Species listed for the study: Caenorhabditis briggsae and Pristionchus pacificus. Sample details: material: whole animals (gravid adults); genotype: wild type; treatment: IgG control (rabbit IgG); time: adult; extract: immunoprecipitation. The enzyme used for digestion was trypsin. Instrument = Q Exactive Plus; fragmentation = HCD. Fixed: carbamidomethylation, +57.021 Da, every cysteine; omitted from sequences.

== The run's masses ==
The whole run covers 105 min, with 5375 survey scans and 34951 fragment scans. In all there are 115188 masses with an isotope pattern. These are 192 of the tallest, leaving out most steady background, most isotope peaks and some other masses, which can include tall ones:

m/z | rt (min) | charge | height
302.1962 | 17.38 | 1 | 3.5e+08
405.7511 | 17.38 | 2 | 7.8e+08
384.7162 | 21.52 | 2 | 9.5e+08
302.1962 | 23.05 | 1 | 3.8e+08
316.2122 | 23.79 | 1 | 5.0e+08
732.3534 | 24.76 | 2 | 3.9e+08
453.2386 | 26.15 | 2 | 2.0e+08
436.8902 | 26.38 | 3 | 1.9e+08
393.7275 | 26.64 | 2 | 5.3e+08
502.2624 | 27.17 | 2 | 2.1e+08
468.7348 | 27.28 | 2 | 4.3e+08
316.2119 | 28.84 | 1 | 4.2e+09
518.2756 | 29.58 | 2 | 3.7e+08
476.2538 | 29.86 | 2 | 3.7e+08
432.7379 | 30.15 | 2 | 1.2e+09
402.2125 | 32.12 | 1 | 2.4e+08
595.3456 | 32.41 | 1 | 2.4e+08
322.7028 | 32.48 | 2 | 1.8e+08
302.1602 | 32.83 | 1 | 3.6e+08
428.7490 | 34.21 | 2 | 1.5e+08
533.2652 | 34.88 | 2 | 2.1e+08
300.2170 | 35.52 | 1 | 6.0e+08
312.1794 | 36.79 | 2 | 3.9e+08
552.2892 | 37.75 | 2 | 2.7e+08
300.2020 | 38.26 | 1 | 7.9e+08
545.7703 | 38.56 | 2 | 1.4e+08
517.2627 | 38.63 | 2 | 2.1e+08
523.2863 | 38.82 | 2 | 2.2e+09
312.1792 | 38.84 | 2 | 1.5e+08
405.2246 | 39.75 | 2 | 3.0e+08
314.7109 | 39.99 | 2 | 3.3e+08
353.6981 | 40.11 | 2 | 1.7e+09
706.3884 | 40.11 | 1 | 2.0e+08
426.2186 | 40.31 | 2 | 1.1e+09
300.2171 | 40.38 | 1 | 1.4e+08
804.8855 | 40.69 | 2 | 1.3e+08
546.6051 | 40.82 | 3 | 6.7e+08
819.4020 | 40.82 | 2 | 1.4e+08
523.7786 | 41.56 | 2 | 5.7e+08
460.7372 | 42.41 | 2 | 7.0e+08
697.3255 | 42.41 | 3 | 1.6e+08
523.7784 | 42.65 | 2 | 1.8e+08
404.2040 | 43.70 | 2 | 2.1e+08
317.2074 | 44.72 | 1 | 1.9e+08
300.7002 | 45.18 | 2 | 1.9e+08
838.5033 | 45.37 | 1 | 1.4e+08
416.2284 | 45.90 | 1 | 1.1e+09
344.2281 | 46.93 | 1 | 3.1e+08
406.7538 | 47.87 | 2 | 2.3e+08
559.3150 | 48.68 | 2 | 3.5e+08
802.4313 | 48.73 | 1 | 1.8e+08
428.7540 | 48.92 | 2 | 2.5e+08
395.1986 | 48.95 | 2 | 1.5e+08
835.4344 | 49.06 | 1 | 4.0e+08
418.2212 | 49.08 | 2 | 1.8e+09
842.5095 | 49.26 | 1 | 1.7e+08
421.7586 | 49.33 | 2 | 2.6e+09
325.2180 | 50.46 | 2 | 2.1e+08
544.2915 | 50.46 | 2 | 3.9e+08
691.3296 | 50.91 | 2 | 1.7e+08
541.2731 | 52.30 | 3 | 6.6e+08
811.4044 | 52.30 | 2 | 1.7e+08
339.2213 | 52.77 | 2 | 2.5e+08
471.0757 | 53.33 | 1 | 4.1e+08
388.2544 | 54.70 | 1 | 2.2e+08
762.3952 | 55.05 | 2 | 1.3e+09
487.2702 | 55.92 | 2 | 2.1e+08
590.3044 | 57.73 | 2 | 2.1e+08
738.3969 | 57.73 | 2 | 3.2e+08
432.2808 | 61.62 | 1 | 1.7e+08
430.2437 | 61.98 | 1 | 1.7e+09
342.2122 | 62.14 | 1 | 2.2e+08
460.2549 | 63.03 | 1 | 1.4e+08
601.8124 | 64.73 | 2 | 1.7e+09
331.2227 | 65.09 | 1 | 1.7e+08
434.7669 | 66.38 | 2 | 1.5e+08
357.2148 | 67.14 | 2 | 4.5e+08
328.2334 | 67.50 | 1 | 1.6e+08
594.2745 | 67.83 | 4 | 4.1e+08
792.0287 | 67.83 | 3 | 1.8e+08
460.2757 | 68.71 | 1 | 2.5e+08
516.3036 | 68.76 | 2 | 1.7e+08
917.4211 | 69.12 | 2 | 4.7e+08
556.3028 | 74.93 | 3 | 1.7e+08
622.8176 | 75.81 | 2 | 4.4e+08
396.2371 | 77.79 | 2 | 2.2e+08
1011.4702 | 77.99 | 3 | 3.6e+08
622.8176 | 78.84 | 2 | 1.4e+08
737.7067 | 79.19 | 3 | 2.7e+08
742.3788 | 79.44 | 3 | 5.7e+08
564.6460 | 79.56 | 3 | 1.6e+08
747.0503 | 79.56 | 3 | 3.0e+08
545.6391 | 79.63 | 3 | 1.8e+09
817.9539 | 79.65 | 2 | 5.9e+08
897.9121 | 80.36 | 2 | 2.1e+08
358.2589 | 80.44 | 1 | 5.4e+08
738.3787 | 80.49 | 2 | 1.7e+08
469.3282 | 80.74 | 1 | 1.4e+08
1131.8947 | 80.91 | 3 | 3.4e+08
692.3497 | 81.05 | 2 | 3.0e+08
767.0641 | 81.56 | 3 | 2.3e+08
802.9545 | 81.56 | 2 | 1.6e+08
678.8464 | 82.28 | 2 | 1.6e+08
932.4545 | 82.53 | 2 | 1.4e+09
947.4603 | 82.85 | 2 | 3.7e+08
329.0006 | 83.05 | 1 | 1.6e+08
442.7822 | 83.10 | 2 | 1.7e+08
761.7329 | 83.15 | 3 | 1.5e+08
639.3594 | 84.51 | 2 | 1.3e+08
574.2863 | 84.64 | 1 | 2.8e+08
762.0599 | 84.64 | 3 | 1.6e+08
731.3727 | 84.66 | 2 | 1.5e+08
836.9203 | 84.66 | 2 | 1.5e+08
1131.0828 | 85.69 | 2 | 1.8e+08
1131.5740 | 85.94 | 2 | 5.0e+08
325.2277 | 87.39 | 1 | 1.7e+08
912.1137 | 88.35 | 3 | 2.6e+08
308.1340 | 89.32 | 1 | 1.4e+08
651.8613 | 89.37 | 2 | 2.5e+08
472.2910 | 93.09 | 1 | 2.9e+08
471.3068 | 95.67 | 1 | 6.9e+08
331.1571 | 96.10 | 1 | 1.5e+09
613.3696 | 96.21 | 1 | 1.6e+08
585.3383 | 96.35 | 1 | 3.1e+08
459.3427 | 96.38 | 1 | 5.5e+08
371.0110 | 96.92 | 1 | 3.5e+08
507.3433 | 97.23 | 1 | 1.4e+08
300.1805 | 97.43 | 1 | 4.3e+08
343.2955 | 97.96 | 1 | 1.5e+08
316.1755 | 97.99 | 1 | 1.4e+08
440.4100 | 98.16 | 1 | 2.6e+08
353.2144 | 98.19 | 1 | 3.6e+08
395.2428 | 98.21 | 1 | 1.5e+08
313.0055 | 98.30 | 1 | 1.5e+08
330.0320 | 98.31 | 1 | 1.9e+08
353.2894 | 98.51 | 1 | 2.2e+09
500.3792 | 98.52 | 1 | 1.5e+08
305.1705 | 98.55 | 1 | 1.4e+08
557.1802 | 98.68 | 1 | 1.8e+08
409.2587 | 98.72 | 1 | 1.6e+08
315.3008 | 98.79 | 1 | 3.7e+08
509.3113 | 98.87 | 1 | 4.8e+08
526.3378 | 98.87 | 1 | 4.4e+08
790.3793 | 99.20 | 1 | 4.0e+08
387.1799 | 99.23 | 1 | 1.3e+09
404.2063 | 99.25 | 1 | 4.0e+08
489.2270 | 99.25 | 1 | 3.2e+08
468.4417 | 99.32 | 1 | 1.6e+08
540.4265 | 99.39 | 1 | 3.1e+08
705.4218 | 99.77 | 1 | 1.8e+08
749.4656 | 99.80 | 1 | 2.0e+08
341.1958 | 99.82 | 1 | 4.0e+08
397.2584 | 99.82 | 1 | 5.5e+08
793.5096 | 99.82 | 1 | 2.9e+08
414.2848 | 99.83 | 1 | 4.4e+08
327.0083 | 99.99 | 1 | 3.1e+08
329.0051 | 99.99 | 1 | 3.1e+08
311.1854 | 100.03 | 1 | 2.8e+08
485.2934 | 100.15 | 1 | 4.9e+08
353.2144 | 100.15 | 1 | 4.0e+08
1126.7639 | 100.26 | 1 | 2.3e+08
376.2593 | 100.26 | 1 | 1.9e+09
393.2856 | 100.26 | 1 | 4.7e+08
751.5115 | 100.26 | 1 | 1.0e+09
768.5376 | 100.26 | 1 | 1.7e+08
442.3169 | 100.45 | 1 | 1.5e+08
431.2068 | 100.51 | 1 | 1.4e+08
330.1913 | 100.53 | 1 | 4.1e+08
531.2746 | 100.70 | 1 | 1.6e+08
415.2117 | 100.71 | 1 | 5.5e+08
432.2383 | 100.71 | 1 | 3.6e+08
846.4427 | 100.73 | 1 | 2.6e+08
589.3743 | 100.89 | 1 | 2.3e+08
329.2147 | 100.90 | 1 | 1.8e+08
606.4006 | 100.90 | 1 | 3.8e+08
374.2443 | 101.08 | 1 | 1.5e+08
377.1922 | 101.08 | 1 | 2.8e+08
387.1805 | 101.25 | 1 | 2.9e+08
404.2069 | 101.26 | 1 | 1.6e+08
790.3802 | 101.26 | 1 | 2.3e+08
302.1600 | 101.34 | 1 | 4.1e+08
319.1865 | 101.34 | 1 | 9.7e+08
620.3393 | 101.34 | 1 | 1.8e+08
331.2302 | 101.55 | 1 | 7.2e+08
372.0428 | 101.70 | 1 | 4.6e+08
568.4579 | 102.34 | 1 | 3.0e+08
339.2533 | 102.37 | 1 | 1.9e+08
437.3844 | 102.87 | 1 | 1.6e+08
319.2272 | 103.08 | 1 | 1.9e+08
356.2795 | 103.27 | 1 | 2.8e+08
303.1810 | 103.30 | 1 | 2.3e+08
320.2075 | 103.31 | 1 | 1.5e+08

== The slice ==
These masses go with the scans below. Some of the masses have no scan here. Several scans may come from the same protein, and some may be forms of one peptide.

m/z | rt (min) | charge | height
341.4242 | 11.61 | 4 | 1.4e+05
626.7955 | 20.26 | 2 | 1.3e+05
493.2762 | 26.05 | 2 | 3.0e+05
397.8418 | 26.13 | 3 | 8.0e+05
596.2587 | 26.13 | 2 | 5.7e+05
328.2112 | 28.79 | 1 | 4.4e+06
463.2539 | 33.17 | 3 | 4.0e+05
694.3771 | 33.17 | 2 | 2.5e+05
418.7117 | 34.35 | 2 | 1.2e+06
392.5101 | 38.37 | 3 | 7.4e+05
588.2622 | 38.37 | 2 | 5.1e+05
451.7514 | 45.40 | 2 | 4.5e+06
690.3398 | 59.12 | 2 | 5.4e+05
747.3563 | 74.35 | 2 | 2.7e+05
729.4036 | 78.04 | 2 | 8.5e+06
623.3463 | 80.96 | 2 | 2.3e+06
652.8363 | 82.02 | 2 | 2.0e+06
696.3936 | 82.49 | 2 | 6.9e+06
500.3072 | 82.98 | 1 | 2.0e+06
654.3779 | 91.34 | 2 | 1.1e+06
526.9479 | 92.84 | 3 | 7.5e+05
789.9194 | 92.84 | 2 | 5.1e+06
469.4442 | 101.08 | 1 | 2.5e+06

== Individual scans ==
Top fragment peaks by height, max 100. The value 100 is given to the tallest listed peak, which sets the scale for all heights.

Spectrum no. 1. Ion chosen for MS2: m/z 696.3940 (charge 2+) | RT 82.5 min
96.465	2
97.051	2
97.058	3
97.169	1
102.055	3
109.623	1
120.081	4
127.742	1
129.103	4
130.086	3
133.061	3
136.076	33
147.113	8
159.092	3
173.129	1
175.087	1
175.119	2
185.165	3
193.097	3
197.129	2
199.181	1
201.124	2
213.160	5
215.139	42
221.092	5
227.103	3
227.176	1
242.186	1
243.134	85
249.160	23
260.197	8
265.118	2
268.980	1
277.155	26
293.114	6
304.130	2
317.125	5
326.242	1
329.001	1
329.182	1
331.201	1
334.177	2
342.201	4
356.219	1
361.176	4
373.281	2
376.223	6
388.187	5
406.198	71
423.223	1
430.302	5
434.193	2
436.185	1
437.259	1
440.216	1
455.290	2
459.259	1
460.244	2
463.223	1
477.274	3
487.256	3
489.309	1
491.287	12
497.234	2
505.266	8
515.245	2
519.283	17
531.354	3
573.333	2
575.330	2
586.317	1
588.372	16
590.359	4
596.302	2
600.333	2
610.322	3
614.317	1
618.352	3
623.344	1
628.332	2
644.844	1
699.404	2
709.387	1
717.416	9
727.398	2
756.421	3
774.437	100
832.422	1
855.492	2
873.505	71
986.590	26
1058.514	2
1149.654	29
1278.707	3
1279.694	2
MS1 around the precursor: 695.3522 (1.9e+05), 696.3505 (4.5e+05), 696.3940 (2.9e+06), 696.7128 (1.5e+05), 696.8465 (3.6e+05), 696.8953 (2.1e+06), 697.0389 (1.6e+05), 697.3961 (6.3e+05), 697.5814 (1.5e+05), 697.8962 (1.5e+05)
Fragment matches: 102.06 E immonium | 129.10 y1-H2O | 130.09 y1-NH3 | 136.08 Y immonium | 147.11 y1 | 185.17 int. LV-CO | 199.18 int. LL-CO | 213.16 int. LV | 215.14 a2 | 227.18 int. LL | 242.19 y2-H2O | 243.13 b2 | 249.16 int. YL-CO | 260.20 y2 | 265.12 int. EY-CO | 277.16 int. YL | 293.11 int. EY | 329.18 int. GTGL | 373.28 y3 | 376.22 int. YLV | 388.19 b3-H2O | 406.20 b3 | 430.30 y4 | 437.26 y9^2 | 491.29 a4 | 505.27 int. EYLV | 519.28 b4 | 531.35 y5 | 575.33 y11^2 | 588.37 y6 | 590.36 a5 | 618.35 b5 | 699.40 y7-H2O | 717.42 y7 | 756.42 y8-H2O | 774.44 y8 | 855.49 y9-H2O | 873.51 y9 | 986.59 y10 | 1149.65 y11 | 1278.71 y12
Leading candidate: LEYLVGEGTGLLK (prob. 99%)
From: Ion channel (WBGene00101230, A0A2A6BXY3, Pristionchus pacificus)

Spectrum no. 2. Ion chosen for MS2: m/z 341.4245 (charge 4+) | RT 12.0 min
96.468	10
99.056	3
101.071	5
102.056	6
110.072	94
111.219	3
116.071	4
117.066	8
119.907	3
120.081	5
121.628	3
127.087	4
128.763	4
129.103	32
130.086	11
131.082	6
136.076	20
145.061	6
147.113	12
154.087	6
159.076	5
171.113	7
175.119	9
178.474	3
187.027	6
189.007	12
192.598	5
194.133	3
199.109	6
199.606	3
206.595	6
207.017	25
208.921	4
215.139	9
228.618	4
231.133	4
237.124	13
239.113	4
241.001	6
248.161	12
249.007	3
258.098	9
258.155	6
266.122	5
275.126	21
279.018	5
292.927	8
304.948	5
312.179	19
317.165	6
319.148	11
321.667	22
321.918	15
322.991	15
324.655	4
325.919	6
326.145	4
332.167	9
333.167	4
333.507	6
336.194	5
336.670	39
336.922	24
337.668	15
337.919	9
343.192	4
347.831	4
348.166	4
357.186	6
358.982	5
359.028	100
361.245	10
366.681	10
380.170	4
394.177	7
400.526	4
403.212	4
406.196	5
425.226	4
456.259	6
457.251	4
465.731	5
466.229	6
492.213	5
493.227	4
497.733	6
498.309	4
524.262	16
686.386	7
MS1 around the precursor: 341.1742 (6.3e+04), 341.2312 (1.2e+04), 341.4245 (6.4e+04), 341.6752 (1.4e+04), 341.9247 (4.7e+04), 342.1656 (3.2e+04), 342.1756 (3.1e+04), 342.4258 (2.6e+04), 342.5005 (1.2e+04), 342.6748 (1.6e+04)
Fragment matches: 110.07 H immonium | 116.07 y2-NH3^2 | 129.10 y1-H2O | 130.09 y1-NH3 | 136.08 Y immonium | 147.11 y1 | 206.60 b3^2 | 231.13 y2-NH3 | 248.16 y2 | 275.13 b2 | 326.15 int. TSH | 336.67 p-H2O^4 | 336.92 p-H2O^4 13C | 361.25 y3 | 380.17 b6-H2O^2 | 394.18 b3-H2O | 425.23 y7^2 | 492.21 b8-H2O^2 | 498.31 y4 | 686.39 y6
Leading candidate: HHHTYTSHLTK isolated at M+1 (prob. 99%)
From: Ion channel (WBGene00101230, A0A2A6BXY3, Pristionchus pacificus)

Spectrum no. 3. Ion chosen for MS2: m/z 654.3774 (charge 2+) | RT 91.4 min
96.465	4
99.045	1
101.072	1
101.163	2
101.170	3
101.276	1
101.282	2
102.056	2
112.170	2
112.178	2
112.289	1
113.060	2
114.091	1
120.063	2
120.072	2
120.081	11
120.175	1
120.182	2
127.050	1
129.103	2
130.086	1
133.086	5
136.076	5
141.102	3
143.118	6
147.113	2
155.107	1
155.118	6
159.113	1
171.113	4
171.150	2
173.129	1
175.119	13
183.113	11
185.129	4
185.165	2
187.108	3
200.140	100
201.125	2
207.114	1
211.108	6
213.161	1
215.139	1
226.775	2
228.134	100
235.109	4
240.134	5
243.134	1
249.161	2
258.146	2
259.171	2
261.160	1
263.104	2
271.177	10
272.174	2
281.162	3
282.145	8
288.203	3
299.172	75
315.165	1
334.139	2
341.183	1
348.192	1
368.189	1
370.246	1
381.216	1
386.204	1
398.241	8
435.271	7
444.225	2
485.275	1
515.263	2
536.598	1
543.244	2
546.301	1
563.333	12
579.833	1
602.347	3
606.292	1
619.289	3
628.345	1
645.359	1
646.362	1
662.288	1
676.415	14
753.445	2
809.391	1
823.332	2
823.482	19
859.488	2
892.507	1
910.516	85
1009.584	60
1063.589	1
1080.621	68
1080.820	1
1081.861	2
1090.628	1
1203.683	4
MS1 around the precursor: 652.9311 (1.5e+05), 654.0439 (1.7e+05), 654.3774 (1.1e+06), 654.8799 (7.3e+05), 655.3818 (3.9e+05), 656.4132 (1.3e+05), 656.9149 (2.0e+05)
Fragment matches: 101.07 Q immonium | 120.08 F immonium | 143.12 int. AV-CO | 159.11 int. VS-CO | 171.11 int. AV | 175.12 y1 | 185.13 int. LA | 187.11 int. VS | 200.14 a2 | 207.11 int. SF-CO | 211.11 b2-NH3 | 228.13 b2 | 235.11 int. SF | 240.13 int. AVS-H2O | 258.15 int. AVS | 261.16 int. FI | 271.18 a3 | 281.16 b3-H2O | 282.15 b3-NH3 | 288.20 y2 | 299.17 b3 | 348.19 int. SFI | 370.25 a4 | 381.22 b4-NH3 | 398.24 b4 | 435.27 y3 | 485.28 b5 | 546.30 y4-NH3 | 563.33 y4 | 676.42 y5 | 823.48 y6 | 892.51 y7-H2O | 910.52 y7 | 1009.58 y8 | 1063.59 y9-NH3 | 1080.62 y9
Leading candidate: NLAVSFIQFIR (prob. 99%)
From: Ubiquitin-conjugating enzyme E2 J2 (WBGene00117732, A0A2A6B5W3, Pristionchus pacificus)

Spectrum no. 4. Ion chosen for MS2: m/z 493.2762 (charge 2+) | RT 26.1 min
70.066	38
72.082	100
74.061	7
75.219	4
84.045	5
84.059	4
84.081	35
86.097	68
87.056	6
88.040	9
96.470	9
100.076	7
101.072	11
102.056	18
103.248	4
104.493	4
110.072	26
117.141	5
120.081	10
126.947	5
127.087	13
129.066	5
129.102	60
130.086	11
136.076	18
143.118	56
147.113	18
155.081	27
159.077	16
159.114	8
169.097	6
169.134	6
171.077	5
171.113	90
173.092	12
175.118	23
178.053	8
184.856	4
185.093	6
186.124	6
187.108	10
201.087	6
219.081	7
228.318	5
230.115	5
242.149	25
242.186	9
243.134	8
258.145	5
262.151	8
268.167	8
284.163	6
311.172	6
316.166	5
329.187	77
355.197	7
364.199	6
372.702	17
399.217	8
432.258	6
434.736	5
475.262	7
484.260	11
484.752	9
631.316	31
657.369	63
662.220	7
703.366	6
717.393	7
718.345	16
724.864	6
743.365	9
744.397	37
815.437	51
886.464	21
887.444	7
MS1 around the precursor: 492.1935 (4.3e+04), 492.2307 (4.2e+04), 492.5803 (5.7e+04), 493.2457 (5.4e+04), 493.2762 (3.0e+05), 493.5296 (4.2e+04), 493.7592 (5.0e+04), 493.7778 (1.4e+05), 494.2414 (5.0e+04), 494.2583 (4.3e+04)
Fragment matches: 70.07 P immonium | 72.08 V immonium | 84.05 Q-NH3 immonium | 101.07 Q immonium | 143.12 a2 | 159.08 int. AS | 159.11 int. VS-CO | 169.10 int. VS-H2O | 171.11 b2 | 175.12 y1 | 185.09 int. SP | 187.11 int. VS | 230.12 int. AAS | 242.15 b3 | 258.15 int. AVS | 262.15 y2 | 311.17 b4-H2O | 329.19 b4 | 372.70 y7^2 | 399.22 y8-H2O^2 | 432.26 y4 | 434.74 y9-H2O^2 | 484.26 p-H2O^2 | 484.75 p-NH3^2 | 657.37 y6 | 744.40 y7 | 815.44 y8 | 886.46 y9
Leading candidate: VAASPQAVSR (prob. 99%)
From: Ubiquitin-conjugating enzyme E2 J2 (WBGene00117732, A0A2A6B5W3, Pristionchus pacificus)

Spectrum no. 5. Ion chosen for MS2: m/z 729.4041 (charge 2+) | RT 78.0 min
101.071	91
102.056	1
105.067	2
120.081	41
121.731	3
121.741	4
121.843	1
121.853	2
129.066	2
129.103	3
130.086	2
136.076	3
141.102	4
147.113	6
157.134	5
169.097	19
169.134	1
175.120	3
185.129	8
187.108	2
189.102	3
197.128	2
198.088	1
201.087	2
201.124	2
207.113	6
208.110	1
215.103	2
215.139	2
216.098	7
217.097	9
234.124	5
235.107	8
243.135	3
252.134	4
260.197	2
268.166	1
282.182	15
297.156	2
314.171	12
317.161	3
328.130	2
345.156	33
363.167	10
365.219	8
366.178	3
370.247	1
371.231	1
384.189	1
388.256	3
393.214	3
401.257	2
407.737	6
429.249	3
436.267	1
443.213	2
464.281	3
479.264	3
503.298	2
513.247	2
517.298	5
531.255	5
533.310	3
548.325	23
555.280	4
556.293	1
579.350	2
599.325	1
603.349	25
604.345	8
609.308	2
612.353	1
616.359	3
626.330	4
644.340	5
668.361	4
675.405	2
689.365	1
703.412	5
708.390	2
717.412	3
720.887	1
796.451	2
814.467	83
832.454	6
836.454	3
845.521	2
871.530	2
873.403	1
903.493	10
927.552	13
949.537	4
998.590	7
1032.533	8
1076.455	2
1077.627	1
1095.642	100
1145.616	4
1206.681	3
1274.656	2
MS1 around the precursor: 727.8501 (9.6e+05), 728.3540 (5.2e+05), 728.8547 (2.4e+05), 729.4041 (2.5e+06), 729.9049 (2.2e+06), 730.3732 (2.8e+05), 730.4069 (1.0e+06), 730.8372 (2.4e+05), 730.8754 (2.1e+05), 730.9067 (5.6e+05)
Fragment matches: 101.07 Q immonium | 102.06 E immonium | 120.08 F immonium | 129.10 y1-H2O | 130.09 y1-NH3 | 141.10 int. PA-CO | 147.11 y1 | 157.13 int. AL-CO | 169.10 int. PA | 185.13 int. AL | 198.09 int. SQ-H2O | 201.12 int. TV | 207.11 a2 | 216.10 int. SQ | 217.10 b2-H2O | 235.11 b2 | 260.20 y2 | 282.18 int. PAL | 297.16 int. QPA | 345.16 b3-H2O | 363.17 b3 | 370.25 y3-H2O | 371.23 y3-NH3 | 384.19 int. SQPA | 388.26 y3 | 407.74 y7^2 | 464.28 y8^2 | 513.25 b5-H2O | 517.30 y4 | 531.26 b5 | 548.33 y10^2 | 555.28 int. PTVEQ | 579.35 int. PALPTV | 603.35 y11-H2O^2 | 612.35 y11^2 | 626.33 b6-H2O | 644.34 b6 | 668.36 int. PTVEQI | 717.41 y6 | 720.89 p-NH3^2 | 796.45 y7-H2O | 814.47 y7 | 927.55 y8 | 998.59 y9 | 1077.63 y10-H2O | 1095.64 y10 | 1206.68 y11-NH3
Leading candidate: FSQPALPTVEQIK (prob. 99%)
From: Ion channel (WBGene00101230, A0A2A6BXY3, Pristionchus pacificus)

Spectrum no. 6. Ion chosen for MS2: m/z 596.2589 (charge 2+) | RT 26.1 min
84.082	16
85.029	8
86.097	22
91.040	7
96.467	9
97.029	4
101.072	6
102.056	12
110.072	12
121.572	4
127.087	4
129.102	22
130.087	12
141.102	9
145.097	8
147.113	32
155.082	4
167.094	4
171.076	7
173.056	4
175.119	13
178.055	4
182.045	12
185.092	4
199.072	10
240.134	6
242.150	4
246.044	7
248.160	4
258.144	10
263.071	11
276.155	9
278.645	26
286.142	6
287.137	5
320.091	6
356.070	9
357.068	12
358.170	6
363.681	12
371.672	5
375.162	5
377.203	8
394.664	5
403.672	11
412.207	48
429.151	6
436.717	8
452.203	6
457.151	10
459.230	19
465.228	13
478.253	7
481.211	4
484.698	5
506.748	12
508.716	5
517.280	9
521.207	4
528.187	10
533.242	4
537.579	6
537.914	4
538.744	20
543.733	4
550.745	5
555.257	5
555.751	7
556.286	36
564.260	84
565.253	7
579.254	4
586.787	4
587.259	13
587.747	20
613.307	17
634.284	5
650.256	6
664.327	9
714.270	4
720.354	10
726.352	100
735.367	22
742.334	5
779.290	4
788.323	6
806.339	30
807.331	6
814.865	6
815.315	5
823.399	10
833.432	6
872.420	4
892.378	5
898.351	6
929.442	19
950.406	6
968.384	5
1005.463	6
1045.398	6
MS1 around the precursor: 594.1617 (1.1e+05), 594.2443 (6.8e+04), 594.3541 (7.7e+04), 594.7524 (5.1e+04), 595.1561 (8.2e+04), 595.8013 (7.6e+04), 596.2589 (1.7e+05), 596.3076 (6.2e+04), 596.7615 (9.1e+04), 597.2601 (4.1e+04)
Fragment matches: 84.08 K-NH3 immonium | 102.06 E immonium | 110.07 H immonium | 129.10 y1-H2O | 130.09 y1-NH3 | 147.11 y1 | 199.07 b2-CH4SO | 258.14 y2-H2O | 263.07 b2 | 276.16 y2 | 320.09 b3 | 377.20 y3 | 436.72 y7^2 | 452.20 int. GHAW | 457.15 b4 | 465.23 y8^2 | 478.25 y4 | 506.75 y9-CH4SO^2 | 528.19 b5 | 538.74 y9^2 | 564.26 p-CH4SO^2 | 587.26 p-H2O^2 | 587.75 p-NH3^2 | 664.33 y5 | 714.27 b6 | 735.37 y6 | 815.32 b7 | 872.42 y7 | 898.35 b8-H2O | 929.44 y8 | 1045.40 b9
Leading candidate: DM(ox)GHAWTTEK (prob. 99%)
From: Ion channel (WBGene00101230, A0A2A6BXY3, Pristionchus pacificus)

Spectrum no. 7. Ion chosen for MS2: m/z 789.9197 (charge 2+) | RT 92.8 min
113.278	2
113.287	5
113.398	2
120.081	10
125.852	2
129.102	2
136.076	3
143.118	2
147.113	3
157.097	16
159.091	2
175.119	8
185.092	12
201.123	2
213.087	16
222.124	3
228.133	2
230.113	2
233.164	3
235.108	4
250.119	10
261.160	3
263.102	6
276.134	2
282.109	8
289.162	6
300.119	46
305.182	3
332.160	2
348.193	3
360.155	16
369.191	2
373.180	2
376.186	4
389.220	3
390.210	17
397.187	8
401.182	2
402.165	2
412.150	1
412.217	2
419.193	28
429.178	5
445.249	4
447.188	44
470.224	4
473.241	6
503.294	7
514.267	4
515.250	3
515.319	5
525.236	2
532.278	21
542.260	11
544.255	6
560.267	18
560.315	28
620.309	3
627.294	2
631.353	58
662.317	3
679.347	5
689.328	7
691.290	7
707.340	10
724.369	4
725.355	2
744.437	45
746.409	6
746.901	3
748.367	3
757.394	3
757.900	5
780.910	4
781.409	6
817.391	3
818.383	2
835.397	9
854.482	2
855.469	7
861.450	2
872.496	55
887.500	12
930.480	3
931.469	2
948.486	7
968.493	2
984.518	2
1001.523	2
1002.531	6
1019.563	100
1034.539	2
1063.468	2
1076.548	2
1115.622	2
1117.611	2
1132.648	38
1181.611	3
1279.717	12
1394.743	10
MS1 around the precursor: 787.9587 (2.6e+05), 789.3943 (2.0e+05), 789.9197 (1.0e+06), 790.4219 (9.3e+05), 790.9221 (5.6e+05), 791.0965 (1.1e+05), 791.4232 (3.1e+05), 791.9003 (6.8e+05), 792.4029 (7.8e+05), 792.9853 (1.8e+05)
Fragment matches: 120.08 F immonium | 157.10 a2 | 175.12 y1 | 185.09 b2 | 213.09 int. PD | 233.16 int. FL-CO | 235.11 int. DF-CO | 261.16 int. FL | 263.10 int. DF | 276.13 int. FQ | 282.11 b3-H2O | 289.16 y2 | 300.12 b3 | 360.16 int. PDF | 373.18 y3-NH3 | 376.19 int. DFL | 389.22 int. LFQ | 390.21 y3 | 419.19 a4 | 429.18 b4-H2O | 447.19 b4 | 473.24 int. PDFL | 503.29 y4 | 532.28 a5 | 542.26 b5-H2O | 560.27 b5 | 560.32 y5 | 620.31 int. PDFLF | 631.35 y6 | 679.35 a6 | 689.33 b6-H2O | 707.34 b6 | 744.44 y7 | 746.41 y13^2 | 748.37 int. PDFLFQ | 780.91 p-H2O^2 | 781.41 p-NH3^2 | 817.39 b7-H2O | 835.40 b7 | 854.48 y8-H2O | 855.47 y8-NH3 | 872.50 y8 | 930.48 b8-H2O | 948.49 b8 | 1002.53 y9-NH3 | 1019.56 y9 | 1076.55 b10 | 1115.62 y10-NH3 | 1132.65 y10 | 1279.72 y11 | 1394.74 y12
Leading candidate: SPDFLFQLAGLTNR (prob. 99%)
From: Ion channel (WBGene00101230, A0A2A6BXY3, Pristionchus pacificus)

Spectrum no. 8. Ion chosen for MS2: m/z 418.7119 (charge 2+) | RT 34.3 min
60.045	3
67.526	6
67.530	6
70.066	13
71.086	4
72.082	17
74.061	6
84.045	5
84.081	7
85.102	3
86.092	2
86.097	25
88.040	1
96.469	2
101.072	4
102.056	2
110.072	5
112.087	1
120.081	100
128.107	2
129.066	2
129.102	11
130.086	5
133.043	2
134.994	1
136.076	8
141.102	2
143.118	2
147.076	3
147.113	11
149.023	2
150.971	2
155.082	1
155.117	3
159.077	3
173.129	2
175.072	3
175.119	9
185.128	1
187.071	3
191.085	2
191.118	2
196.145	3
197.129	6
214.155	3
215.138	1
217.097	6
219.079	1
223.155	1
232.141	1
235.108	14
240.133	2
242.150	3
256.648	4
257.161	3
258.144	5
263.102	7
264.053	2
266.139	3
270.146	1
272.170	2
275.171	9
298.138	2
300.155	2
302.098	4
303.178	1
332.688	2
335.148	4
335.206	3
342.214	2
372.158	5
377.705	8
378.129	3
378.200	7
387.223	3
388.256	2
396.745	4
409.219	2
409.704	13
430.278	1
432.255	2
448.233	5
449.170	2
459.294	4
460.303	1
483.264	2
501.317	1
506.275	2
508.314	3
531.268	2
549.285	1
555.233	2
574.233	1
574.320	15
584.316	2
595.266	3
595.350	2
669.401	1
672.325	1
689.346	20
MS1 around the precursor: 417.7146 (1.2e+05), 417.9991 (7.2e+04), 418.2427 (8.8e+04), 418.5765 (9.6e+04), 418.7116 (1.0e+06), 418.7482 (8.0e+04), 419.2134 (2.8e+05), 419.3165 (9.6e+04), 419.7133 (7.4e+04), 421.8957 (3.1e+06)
Fragment matches: 84.05 Q-NH3 immonium | 84.08 K-NH3 immonium | 86.10 L/I immonium | 88.04 D immonium | 101.07 Q immonium | 120.08 F immonium | 129.10 y1-H2O | 130.09 y1-NH3 | 147.11 y1 | 159.08 int. DA-CO | 185.13 int. AI | 187.07 int. DA | 214.16 int. IQ-CO | 235.11 a2 | 242.15 int. IQ | 257.16 y2-H2O | 258.14 y2-NH3 | 263.10 b2 | 275.17 y2 | 300.16 int. DAI | 302.10 int. DDA | 378.13 b3 | 388.26 y3 | 409.70 p-H2O^2 | 449.17 b4 | 459.29 y4 | 574.32 y5 | 672.33 y6-NH3 | 689.35 y6
Leading candidate: FDDAIQK (prob. 99%)
From: Ubiquitin-conjugating enzyme E2 J2 (WBGene00117732, A0A2A6B5W3, Pristionchus pacificus)

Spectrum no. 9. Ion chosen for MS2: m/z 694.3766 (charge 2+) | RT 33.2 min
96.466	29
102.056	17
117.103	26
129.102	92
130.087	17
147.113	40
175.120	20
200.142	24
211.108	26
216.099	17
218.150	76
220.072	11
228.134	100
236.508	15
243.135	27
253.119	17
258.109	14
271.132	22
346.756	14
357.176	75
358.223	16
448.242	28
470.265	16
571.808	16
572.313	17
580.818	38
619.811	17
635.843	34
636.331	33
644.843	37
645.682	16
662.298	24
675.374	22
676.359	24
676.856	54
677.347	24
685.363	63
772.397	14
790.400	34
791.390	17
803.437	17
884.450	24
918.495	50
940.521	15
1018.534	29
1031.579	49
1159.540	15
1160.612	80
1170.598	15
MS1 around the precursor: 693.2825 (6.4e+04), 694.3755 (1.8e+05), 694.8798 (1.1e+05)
Fragment matches: 102.06 E immonium | 129.10 y1-H2O | 130.09 y1-NH3 | 147.11 y1 | 200.14 a2 | 211.11 b2-NH3 | 218.15 y2 | 228.13 b2 | 243.14 int. EL | 258.11 int. QE | 357.18 b3 | 448.24 y4 | 470.27 b4 | 571.81 y10-H2O^2 | 572.31 y10-H2O^2 13C | 580.82 y10^2 | 635.84 y11-H2O^2 | 636.33 y11-NH3^2 | 644.84 y11^2 | 675.37 y6 | 685.36 p-H2O^2 | 772.40 y7-H2O | 790.40 y7 | 918.50 y8 | 940.52 b8 | 1031.58 y9 | 1160.61 y10 | 1170.60 b10
Leading candidate: VQELKDQVTEAK (prob. 99%)
From: ZT_dimer domain-containing protein (WBGene00105483, A0A2A6BCF3, Pristionchus pacificus)

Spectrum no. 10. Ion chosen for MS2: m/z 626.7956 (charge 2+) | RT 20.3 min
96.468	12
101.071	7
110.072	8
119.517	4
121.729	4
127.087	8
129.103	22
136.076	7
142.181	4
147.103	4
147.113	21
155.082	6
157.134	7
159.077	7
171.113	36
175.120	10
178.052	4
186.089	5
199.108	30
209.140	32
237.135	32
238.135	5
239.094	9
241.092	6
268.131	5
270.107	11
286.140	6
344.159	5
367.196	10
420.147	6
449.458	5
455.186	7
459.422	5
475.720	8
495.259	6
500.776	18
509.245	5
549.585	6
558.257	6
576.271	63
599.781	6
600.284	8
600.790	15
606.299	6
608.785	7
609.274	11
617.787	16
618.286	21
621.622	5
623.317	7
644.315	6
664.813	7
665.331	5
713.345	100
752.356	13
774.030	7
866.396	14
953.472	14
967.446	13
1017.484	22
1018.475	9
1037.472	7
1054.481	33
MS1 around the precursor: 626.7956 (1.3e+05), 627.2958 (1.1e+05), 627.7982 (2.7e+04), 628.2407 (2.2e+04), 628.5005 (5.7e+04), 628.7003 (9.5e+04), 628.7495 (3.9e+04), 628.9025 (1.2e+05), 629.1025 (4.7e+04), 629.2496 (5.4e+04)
Fragment matches: 101.07 Q immonium | 129.10 y1-H2O | 136.08 Y immonium | 147.11 y1 | 171.11 a2 | 199.11 b2 | 268.13 b3-H2O | 286.14 b3 | 367.20 y3 | 495.26 y4 | 576.27 y10^2 | 617.79 p-H2O^2 | 618.29 p-NH3^2 | 623.32 y5 | 752.36 y6 | 866.40 y7 | 967.45 y8 | 1054.48 y9
Leading candidate: TPSTNEQQGYK (prob. 99%)
From: Piwi domain-containing protein (WBGene00274088, A0A2A6BN68, Pristionchus pacificus)

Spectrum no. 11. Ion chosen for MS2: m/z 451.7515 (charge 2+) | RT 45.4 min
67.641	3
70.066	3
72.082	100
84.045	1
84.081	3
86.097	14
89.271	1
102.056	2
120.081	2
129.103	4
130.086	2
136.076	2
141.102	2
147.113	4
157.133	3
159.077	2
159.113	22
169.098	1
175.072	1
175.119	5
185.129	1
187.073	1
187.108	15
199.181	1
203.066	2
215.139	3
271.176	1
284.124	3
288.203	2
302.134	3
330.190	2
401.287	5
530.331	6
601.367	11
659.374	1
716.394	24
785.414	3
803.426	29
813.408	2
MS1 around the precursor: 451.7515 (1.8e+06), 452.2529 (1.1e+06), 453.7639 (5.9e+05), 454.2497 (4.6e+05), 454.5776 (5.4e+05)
Fragment matches: 72.08 V immonium | 84.05 E-H2O immonium | 86.10 L/I immonium | 102.06 E immonium | 159.08 int. DA-CO | 159.11 a2 | 169.10 b2-H2O | 175.07 int. SD-CO | 175.12 y1 | 187.07 int. DA | 187.11 b2 | 203.07 int. SD | 271.18 y2-NH3 | 284.12 b3-H2O | 288.20 y2 | 302.13 b3 | 401.29 y3 | 530.33 y4 | 601.37 y5 | 716.39 y6 | 785.41 y7-H2O | 803.43 y7
Leading candidate: VSDAEILR (prob. 99%)
From: C-CAP/cofactor C-like domain-containing protein (WBGene00109573, A0A2A6BAV4, Pristionchus pacificus)

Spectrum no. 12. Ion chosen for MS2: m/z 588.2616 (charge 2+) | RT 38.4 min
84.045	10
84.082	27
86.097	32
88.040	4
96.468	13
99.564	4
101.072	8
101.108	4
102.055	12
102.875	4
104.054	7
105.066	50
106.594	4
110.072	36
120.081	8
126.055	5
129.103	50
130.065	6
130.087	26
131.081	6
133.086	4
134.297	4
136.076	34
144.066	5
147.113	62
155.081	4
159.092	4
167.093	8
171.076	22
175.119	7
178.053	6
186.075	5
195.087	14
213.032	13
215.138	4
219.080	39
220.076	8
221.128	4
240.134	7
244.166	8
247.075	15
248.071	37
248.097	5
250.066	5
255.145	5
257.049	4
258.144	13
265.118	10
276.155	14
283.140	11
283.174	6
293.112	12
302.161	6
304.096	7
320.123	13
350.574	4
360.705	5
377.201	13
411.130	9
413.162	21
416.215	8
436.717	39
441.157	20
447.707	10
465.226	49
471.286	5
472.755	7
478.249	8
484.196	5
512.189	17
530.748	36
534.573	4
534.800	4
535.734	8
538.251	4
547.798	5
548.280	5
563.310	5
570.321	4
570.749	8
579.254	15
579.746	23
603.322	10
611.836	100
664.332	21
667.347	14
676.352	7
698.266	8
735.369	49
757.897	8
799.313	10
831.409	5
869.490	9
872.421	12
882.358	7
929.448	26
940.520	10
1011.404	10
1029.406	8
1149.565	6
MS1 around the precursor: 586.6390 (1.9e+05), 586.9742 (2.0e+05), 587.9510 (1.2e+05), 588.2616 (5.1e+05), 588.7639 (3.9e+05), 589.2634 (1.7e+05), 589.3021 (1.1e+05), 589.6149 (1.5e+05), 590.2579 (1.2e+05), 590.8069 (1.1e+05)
Against scan 6, this peptide measures about 15.99 Da lighter. Recurring here: that scan's y3, y4, y5, y6, y7, y7^2, y8 and y8^2. Moved by the same mass: scan 6's b2 to 247.08, b3 to 304.10, b4 to 441.16, b5 to 512.19, b6 to 698.27.
Fragment matches: 84.05 E-H2O immonium | 84.08 K-NH3 immonium | 88.04 a1 | 101.11 K immonium | 102.06 E immonium | 104.05 M immonium | 110.07 H immonium | 129.10 y1-H2O | 130.09 y1-NH3 | 147.11 y1 | 159.09 W immonium | 167.09 int. GH-CO | 195.09 int. GH | 219.08 a2 | 247.08 b2 | 258.14 y2-H2O | 276.16 y2 | 304.10 b3 | 377.20 y3 | 413.16 a4 | 436.72 y7^2 | 441.16 b4 | 465.23 y8^2 | 478.25 y4 | 484.20 a5 | 512.19 b5 | 530.75 y9^2 | 579.25 p-H2O^2 | 579.75 p-NH3^2 | 664.33 y5 | 698.27 b6 | 735.37 y6 | 799.31 b7 | 872.42 y7 | 882.36 b8-H2O | 929.45 y8 | 1011.40 b9-H2O | 1029.41 b9
Leading candidate: DMGHAWTTEK (prob. 99%)
From: Ion channel (WBGene00101230, A0A2A6BXY3, Pristionchus pacificus)

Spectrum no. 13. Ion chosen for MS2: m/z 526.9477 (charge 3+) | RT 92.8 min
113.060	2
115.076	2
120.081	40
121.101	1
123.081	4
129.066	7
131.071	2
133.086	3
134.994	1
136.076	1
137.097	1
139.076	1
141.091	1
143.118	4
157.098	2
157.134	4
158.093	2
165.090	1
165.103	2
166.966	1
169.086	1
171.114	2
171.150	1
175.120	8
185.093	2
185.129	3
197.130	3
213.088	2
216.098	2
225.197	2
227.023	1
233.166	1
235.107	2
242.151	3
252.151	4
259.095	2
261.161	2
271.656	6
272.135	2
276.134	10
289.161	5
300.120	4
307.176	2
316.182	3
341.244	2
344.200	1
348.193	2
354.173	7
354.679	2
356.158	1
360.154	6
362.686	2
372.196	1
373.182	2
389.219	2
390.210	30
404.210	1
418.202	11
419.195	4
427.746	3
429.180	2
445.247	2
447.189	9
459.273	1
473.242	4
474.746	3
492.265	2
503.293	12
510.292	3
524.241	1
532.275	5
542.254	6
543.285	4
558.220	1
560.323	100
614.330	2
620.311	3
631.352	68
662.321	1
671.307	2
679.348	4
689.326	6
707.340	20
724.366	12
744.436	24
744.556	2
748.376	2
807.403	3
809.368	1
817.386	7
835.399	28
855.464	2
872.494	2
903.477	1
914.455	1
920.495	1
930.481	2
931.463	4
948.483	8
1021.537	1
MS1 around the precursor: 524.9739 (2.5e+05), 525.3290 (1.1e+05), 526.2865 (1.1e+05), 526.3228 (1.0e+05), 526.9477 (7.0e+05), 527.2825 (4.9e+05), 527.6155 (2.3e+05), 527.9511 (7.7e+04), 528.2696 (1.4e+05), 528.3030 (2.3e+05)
The same neutral mass as scan 7, at another charge and at about the same time. Shared peaks include scan 7's b8, y1, y2, y3, y4, y6, y7 and y8.
Fragment matches: 120.08 F immonium | 129.07 int. AG | 143.12 int. GL-CO | 157.10 a2 | 157.13 int. LA-CO | 158.09 y1-NH3 | 171.11 int. GL | 175.12 y1 | 185.09 b2 | 185.13 int. LA | 213.09 int. PD | 216.10 int. TN | 233.17 int. FL-CO | 242.15 int. QL | 252.15 y4^2 | 261.16 int. FL | 271.66 y5-H2O^2 | 272.14 y2-NH3 | 276.13 int. FQ | 289.16 y2 | 300.12 b3 | 307.18 y6-H2O^2 | 316.18 y6^2 | 360.15 int. PDF | 372.20 y3-H2O | 373.18 y3-NH3 | 389.22 int. LFQ | 390.21 y3 | 419.20 a4 | 427.75 y8-H2O^2 | 429.18 b4-H2O | 447.19 b4 | 473.24 int. PDFL | 503.29 y4 | 543.29 y5-NH3 | 614.33 y6-NH3 | 620.31 int. PDFLF | 631.35 y6 | 679.35 a6 | 689.33 b6-H2O | 707.34 b6 | 744.44 y7 | 807.40 a7 | 817.39 b7-H2O | 835.40 b7 | 855.46 y8-NH3 | 872.49 y8 | 930.48 b8-H2O | 931.46 b8-NH3 | 948.48 b8
Leading candidate: SPDFLFQLAGLTNR (prob. 99%)
From: Ion channel (WBGene00101230, A0A2A6BXY3, Pristionchus pacificus)

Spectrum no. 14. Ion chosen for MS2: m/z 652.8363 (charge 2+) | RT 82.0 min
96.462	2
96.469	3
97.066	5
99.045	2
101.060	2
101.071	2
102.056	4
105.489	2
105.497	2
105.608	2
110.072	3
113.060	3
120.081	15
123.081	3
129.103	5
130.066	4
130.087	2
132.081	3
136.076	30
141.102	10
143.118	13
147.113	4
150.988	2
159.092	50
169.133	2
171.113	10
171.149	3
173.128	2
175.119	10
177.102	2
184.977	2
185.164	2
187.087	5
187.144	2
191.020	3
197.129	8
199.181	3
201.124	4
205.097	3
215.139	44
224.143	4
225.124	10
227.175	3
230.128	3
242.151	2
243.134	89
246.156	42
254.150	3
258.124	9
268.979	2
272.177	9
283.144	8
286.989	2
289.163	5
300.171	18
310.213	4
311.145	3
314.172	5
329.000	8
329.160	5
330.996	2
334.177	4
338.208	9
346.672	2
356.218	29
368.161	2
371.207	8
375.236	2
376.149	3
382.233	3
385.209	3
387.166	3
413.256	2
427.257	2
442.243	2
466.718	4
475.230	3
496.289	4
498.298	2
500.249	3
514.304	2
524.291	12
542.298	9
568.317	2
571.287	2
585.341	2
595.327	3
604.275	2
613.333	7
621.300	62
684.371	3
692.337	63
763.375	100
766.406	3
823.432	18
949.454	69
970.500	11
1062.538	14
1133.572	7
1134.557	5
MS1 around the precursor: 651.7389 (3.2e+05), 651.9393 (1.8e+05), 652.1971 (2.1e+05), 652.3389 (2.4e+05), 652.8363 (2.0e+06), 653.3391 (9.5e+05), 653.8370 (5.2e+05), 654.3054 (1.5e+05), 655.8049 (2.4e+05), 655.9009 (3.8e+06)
Fragment matches: 102.06 a1 | 136.08 Y immonium | 159.09 W immonium | 175.12 y1 | 199.18 int. LL-CO | 215.14 a2 | 225.12 b2-H2O | 227.18 int. LL | 230.13 int. WA-CO | 243.13 b2 | 246.16 y2 | 258.12 int. WA | 272.18 int. LW-CO | 300.17 int. LW | 329.16 int. WAA | 338.21 b3-H2O | 346.67 y6^2 | 356.22 b3 | 371.21 int. LWA | 376.15 int. PYD | 413.26 int. LLW | 442.24 int. LWAA | 466.72 y8-NH3^2 | 475.23 y8^2 | 514.30 a4 | 524.29 b4-H2O | 542.30 b4 | 585.34 a5 | 595.33 b5-H2O | 604.28 y5-NH3 | 613.33 b5 | 621.30 y5 | 684.37 b6 | 692.34 y6 | 763.38 y7 | 949.45 y8 | 1062.54 y9
Leading candidate: ELLWAAPYDAR (prob. 99%)
From: C-CAP/cofactor C-like domain-containing protein (WBGene00109573, A0A2A6BAV4, Pristionchus pacificus)

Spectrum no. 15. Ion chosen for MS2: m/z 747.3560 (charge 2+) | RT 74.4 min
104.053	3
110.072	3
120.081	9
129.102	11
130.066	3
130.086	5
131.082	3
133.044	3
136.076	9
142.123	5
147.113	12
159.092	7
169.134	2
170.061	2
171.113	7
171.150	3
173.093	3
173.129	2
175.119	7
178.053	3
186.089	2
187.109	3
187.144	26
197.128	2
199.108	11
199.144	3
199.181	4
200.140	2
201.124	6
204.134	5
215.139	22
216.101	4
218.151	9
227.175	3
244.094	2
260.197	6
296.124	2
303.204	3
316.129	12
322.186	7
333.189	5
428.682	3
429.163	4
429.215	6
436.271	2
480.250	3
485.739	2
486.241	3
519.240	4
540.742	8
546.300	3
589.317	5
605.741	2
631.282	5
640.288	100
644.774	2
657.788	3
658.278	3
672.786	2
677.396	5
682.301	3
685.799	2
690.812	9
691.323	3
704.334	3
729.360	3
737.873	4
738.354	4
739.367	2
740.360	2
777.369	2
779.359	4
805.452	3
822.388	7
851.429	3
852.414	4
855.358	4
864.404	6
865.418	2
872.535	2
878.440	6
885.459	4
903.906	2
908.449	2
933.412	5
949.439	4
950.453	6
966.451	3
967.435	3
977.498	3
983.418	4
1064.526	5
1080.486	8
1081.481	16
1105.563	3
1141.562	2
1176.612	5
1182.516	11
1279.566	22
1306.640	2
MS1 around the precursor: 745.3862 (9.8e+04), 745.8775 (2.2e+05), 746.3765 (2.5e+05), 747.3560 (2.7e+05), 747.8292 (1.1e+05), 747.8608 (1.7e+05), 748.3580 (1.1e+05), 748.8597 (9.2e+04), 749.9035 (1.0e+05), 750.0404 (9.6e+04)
Fragment matches: 120.08 F immonium | 129.10 y1-H2O | 130.09 y1-NH3 | 147.11 y1 | 171.11 int. TP-CO | 187.14 a2 | 197.13 b2-H2O | 199.11 int. TP | 200.14 y2-H2O | 201.12 y2-NH3 | 215.14 b2 | 218.15 y2 | 429.16 int. PTDD | 589.32 y5 | 631.28 y11-H2O^2 | 640.29 y11^2 | 682.30 y12-NH3^2 | 690.81 y12^2 | 738.35 p-H2O^2 | 851.43 y7 | 966.45 y8 | 1081.48 y9 | 1182.52 y10 | 1279.57 y11
Leading candidate: ITPTDDFDELEAK (prob. 99%)
From: N-acyl-aliphatic-L-amino acid amidohydrolase (WBGene00106824, A0A2A6CBG0, Pristionchus pacificus)

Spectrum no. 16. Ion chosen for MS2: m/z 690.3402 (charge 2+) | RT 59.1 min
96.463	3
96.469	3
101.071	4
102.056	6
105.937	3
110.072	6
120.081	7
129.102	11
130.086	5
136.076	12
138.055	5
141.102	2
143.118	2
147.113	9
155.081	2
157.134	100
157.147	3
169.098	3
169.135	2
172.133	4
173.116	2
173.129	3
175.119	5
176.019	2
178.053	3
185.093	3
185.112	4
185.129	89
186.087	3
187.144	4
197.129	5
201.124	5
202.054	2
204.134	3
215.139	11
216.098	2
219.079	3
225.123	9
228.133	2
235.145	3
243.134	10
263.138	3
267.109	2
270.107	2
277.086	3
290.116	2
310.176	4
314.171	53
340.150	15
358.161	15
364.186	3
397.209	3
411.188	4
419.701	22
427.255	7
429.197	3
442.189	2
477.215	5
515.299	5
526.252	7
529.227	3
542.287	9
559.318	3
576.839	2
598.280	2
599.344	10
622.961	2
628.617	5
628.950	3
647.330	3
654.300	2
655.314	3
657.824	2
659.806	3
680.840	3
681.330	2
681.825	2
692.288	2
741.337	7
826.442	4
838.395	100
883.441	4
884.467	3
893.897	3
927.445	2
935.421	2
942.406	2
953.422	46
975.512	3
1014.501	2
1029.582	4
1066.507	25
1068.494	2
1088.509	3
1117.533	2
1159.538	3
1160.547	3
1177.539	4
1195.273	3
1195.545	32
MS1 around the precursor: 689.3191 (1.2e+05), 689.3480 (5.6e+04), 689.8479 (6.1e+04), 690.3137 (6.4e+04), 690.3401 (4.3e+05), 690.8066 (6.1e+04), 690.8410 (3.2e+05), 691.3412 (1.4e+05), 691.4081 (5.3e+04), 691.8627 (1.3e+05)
Fragment matches: 101.07 Q immonium | 102.06 E immonium | 129.10 y1-H2O | 130.09 y1-NH3 | 136.08 Y immonium | 147.11 y1 | 157.13 a2 | 185.09 int. PS | 185.13 b2 | 215.14 int. IE-CO | 216.10 int. SQ | 225.12 int. IE-H2O | 243.13 int. IE | 310.18 y2 | 314.17 b3 | 340.15 int. ELD-H2O | 358.16 int. ELD | 397.21 y3 | 411.19 y7-NH3^2 | 419.70 y7^2 | 427.26 b4 | 477.22 y8^2 | 526.25 y4 | 529.23 int. PSQES | 542.29 b5 | 598.28 y10^2 | 681.33 p-H2O^2 | 681.83 p-NH3^2 | 692.29 int. PSQESY | 741.34 y6 | 838.40 y7 | 953.42 y8 | 1066.51 y9 | 1177.54 y10-H2O | 1195.55 y10
Leading candidate: AIELDPSQESYK (prob. 99%)
From: Ubiquitin-conjugating enzyme E2 J2 (WBGene00117732, A0A2A6B5W3, Pristionchus pacificus)

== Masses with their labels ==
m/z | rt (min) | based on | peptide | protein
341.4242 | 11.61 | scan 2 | HHHTYTSHLTK isolated at M+1 | Ion channel (A0A2A6BXY3)
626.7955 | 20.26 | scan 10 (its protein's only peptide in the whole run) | TPSTNEQQGYK | Piwi domain-containing protein (A0A2A6BN68) (rests on one peptide)
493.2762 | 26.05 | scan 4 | VAASPQAVSR | Ubiquitin-conjugating enzyme E2 J2 (A0A2A6B5W3)
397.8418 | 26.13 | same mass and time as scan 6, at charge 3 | DM(ox)GHAWTTEK | Ion channel (A0A2A6BXY3)
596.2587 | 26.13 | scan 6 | DM(ox)GHAWTTEK | Ion channel (A0A2A6BXY3)
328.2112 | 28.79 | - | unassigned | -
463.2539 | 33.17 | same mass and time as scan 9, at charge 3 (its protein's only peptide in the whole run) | VQELKDQVTEAK | ZT_dimer domain-containing protein (A0A2A6BCF3) (rests on one peptide)
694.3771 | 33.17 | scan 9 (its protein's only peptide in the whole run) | VQELKDQVTEAK | ZT_dimer domain-containing protein (A0A2A6BCF3) (rests on one peptide)
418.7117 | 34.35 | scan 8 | FDDAIQK | Ubiquitin-conjugating enzyme E2 J2 (A0A2A6B5W3)
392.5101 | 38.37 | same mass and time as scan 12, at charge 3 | DMGHAWTTEK | Ion channel (A0A2A6BXY3)
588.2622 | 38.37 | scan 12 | DMGHAWTTEK | Ion channel (A0A2A6BXY3)
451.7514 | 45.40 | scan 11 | VSDAEILR | C-CAP/cofactor C-like domain-containing protein (A0A2A6BAV4)
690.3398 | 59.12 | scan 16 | AIELDPSQESYK | Ubiquitin-conjugating enzyme E2 J2 (A0A2A6B5W3)
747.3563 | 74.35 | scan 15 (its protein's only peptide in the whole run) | ITPTDDFDELEAK | N-acyl-aliphatic-L-amino acid amidohydrolase (A0A2A6CBG0) (rests on one peptide)
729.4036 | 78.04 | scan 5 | FSQPALPTVEQIK | Ion channel (A0A2A6BXY3)
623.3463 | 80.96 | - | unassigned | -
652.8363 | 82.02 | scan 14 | ELLWAAPYDAR | C-CAP/cofactor C-like domain-containing protein (A0A2A6BAV4)
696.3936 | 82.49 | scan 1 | LEYLVGEGTGLLK | Ion channel (A0A2A6BXY3)
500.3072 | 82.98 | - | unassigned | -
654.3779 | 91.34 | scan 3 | NLAVSFIQFIR | Ubiquitin-conjugating enzyme E2 J2 (A0A2A6B5W3)
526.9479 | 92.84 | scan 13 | SPDFLFQLAGLTNR | Ion channel (A0A2A6BXY3)
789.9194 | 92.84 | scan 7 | SPDFLFQLAGLTNR | Ion channel (A0A2A6BXY3)
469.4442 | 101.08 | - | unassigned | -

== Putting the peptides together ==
- Scans 1, 2, 5, 6, 7, 12 and 13: 5 peptides of Ion channel (WBGene00101230, A0A2A6BXY3, Pristionchus pacificus). These scans cover residues 15-27, 128-148 and 314-340 of its 1235 residues.
- Scans 3, 4, 8 and 16: 4 peptides of Ubiquitin-conjugating enzyme E2 J2 (WBGene00117732, A0A2A6B5W3, Pristionchus pacificus). These scans cover residues 505-514, 1088-1098, 1186-1192 and 1263-1274 of its 1402 residues.
- Scans 11 and 14: 2 peptides of C-CAP/cofactor C-like domain-containing protein (WBGene00109573, A0A2A6BAV4, Pristionchus pacificus). These scans cover residues 74-84 and 157-164 of its 578 residues.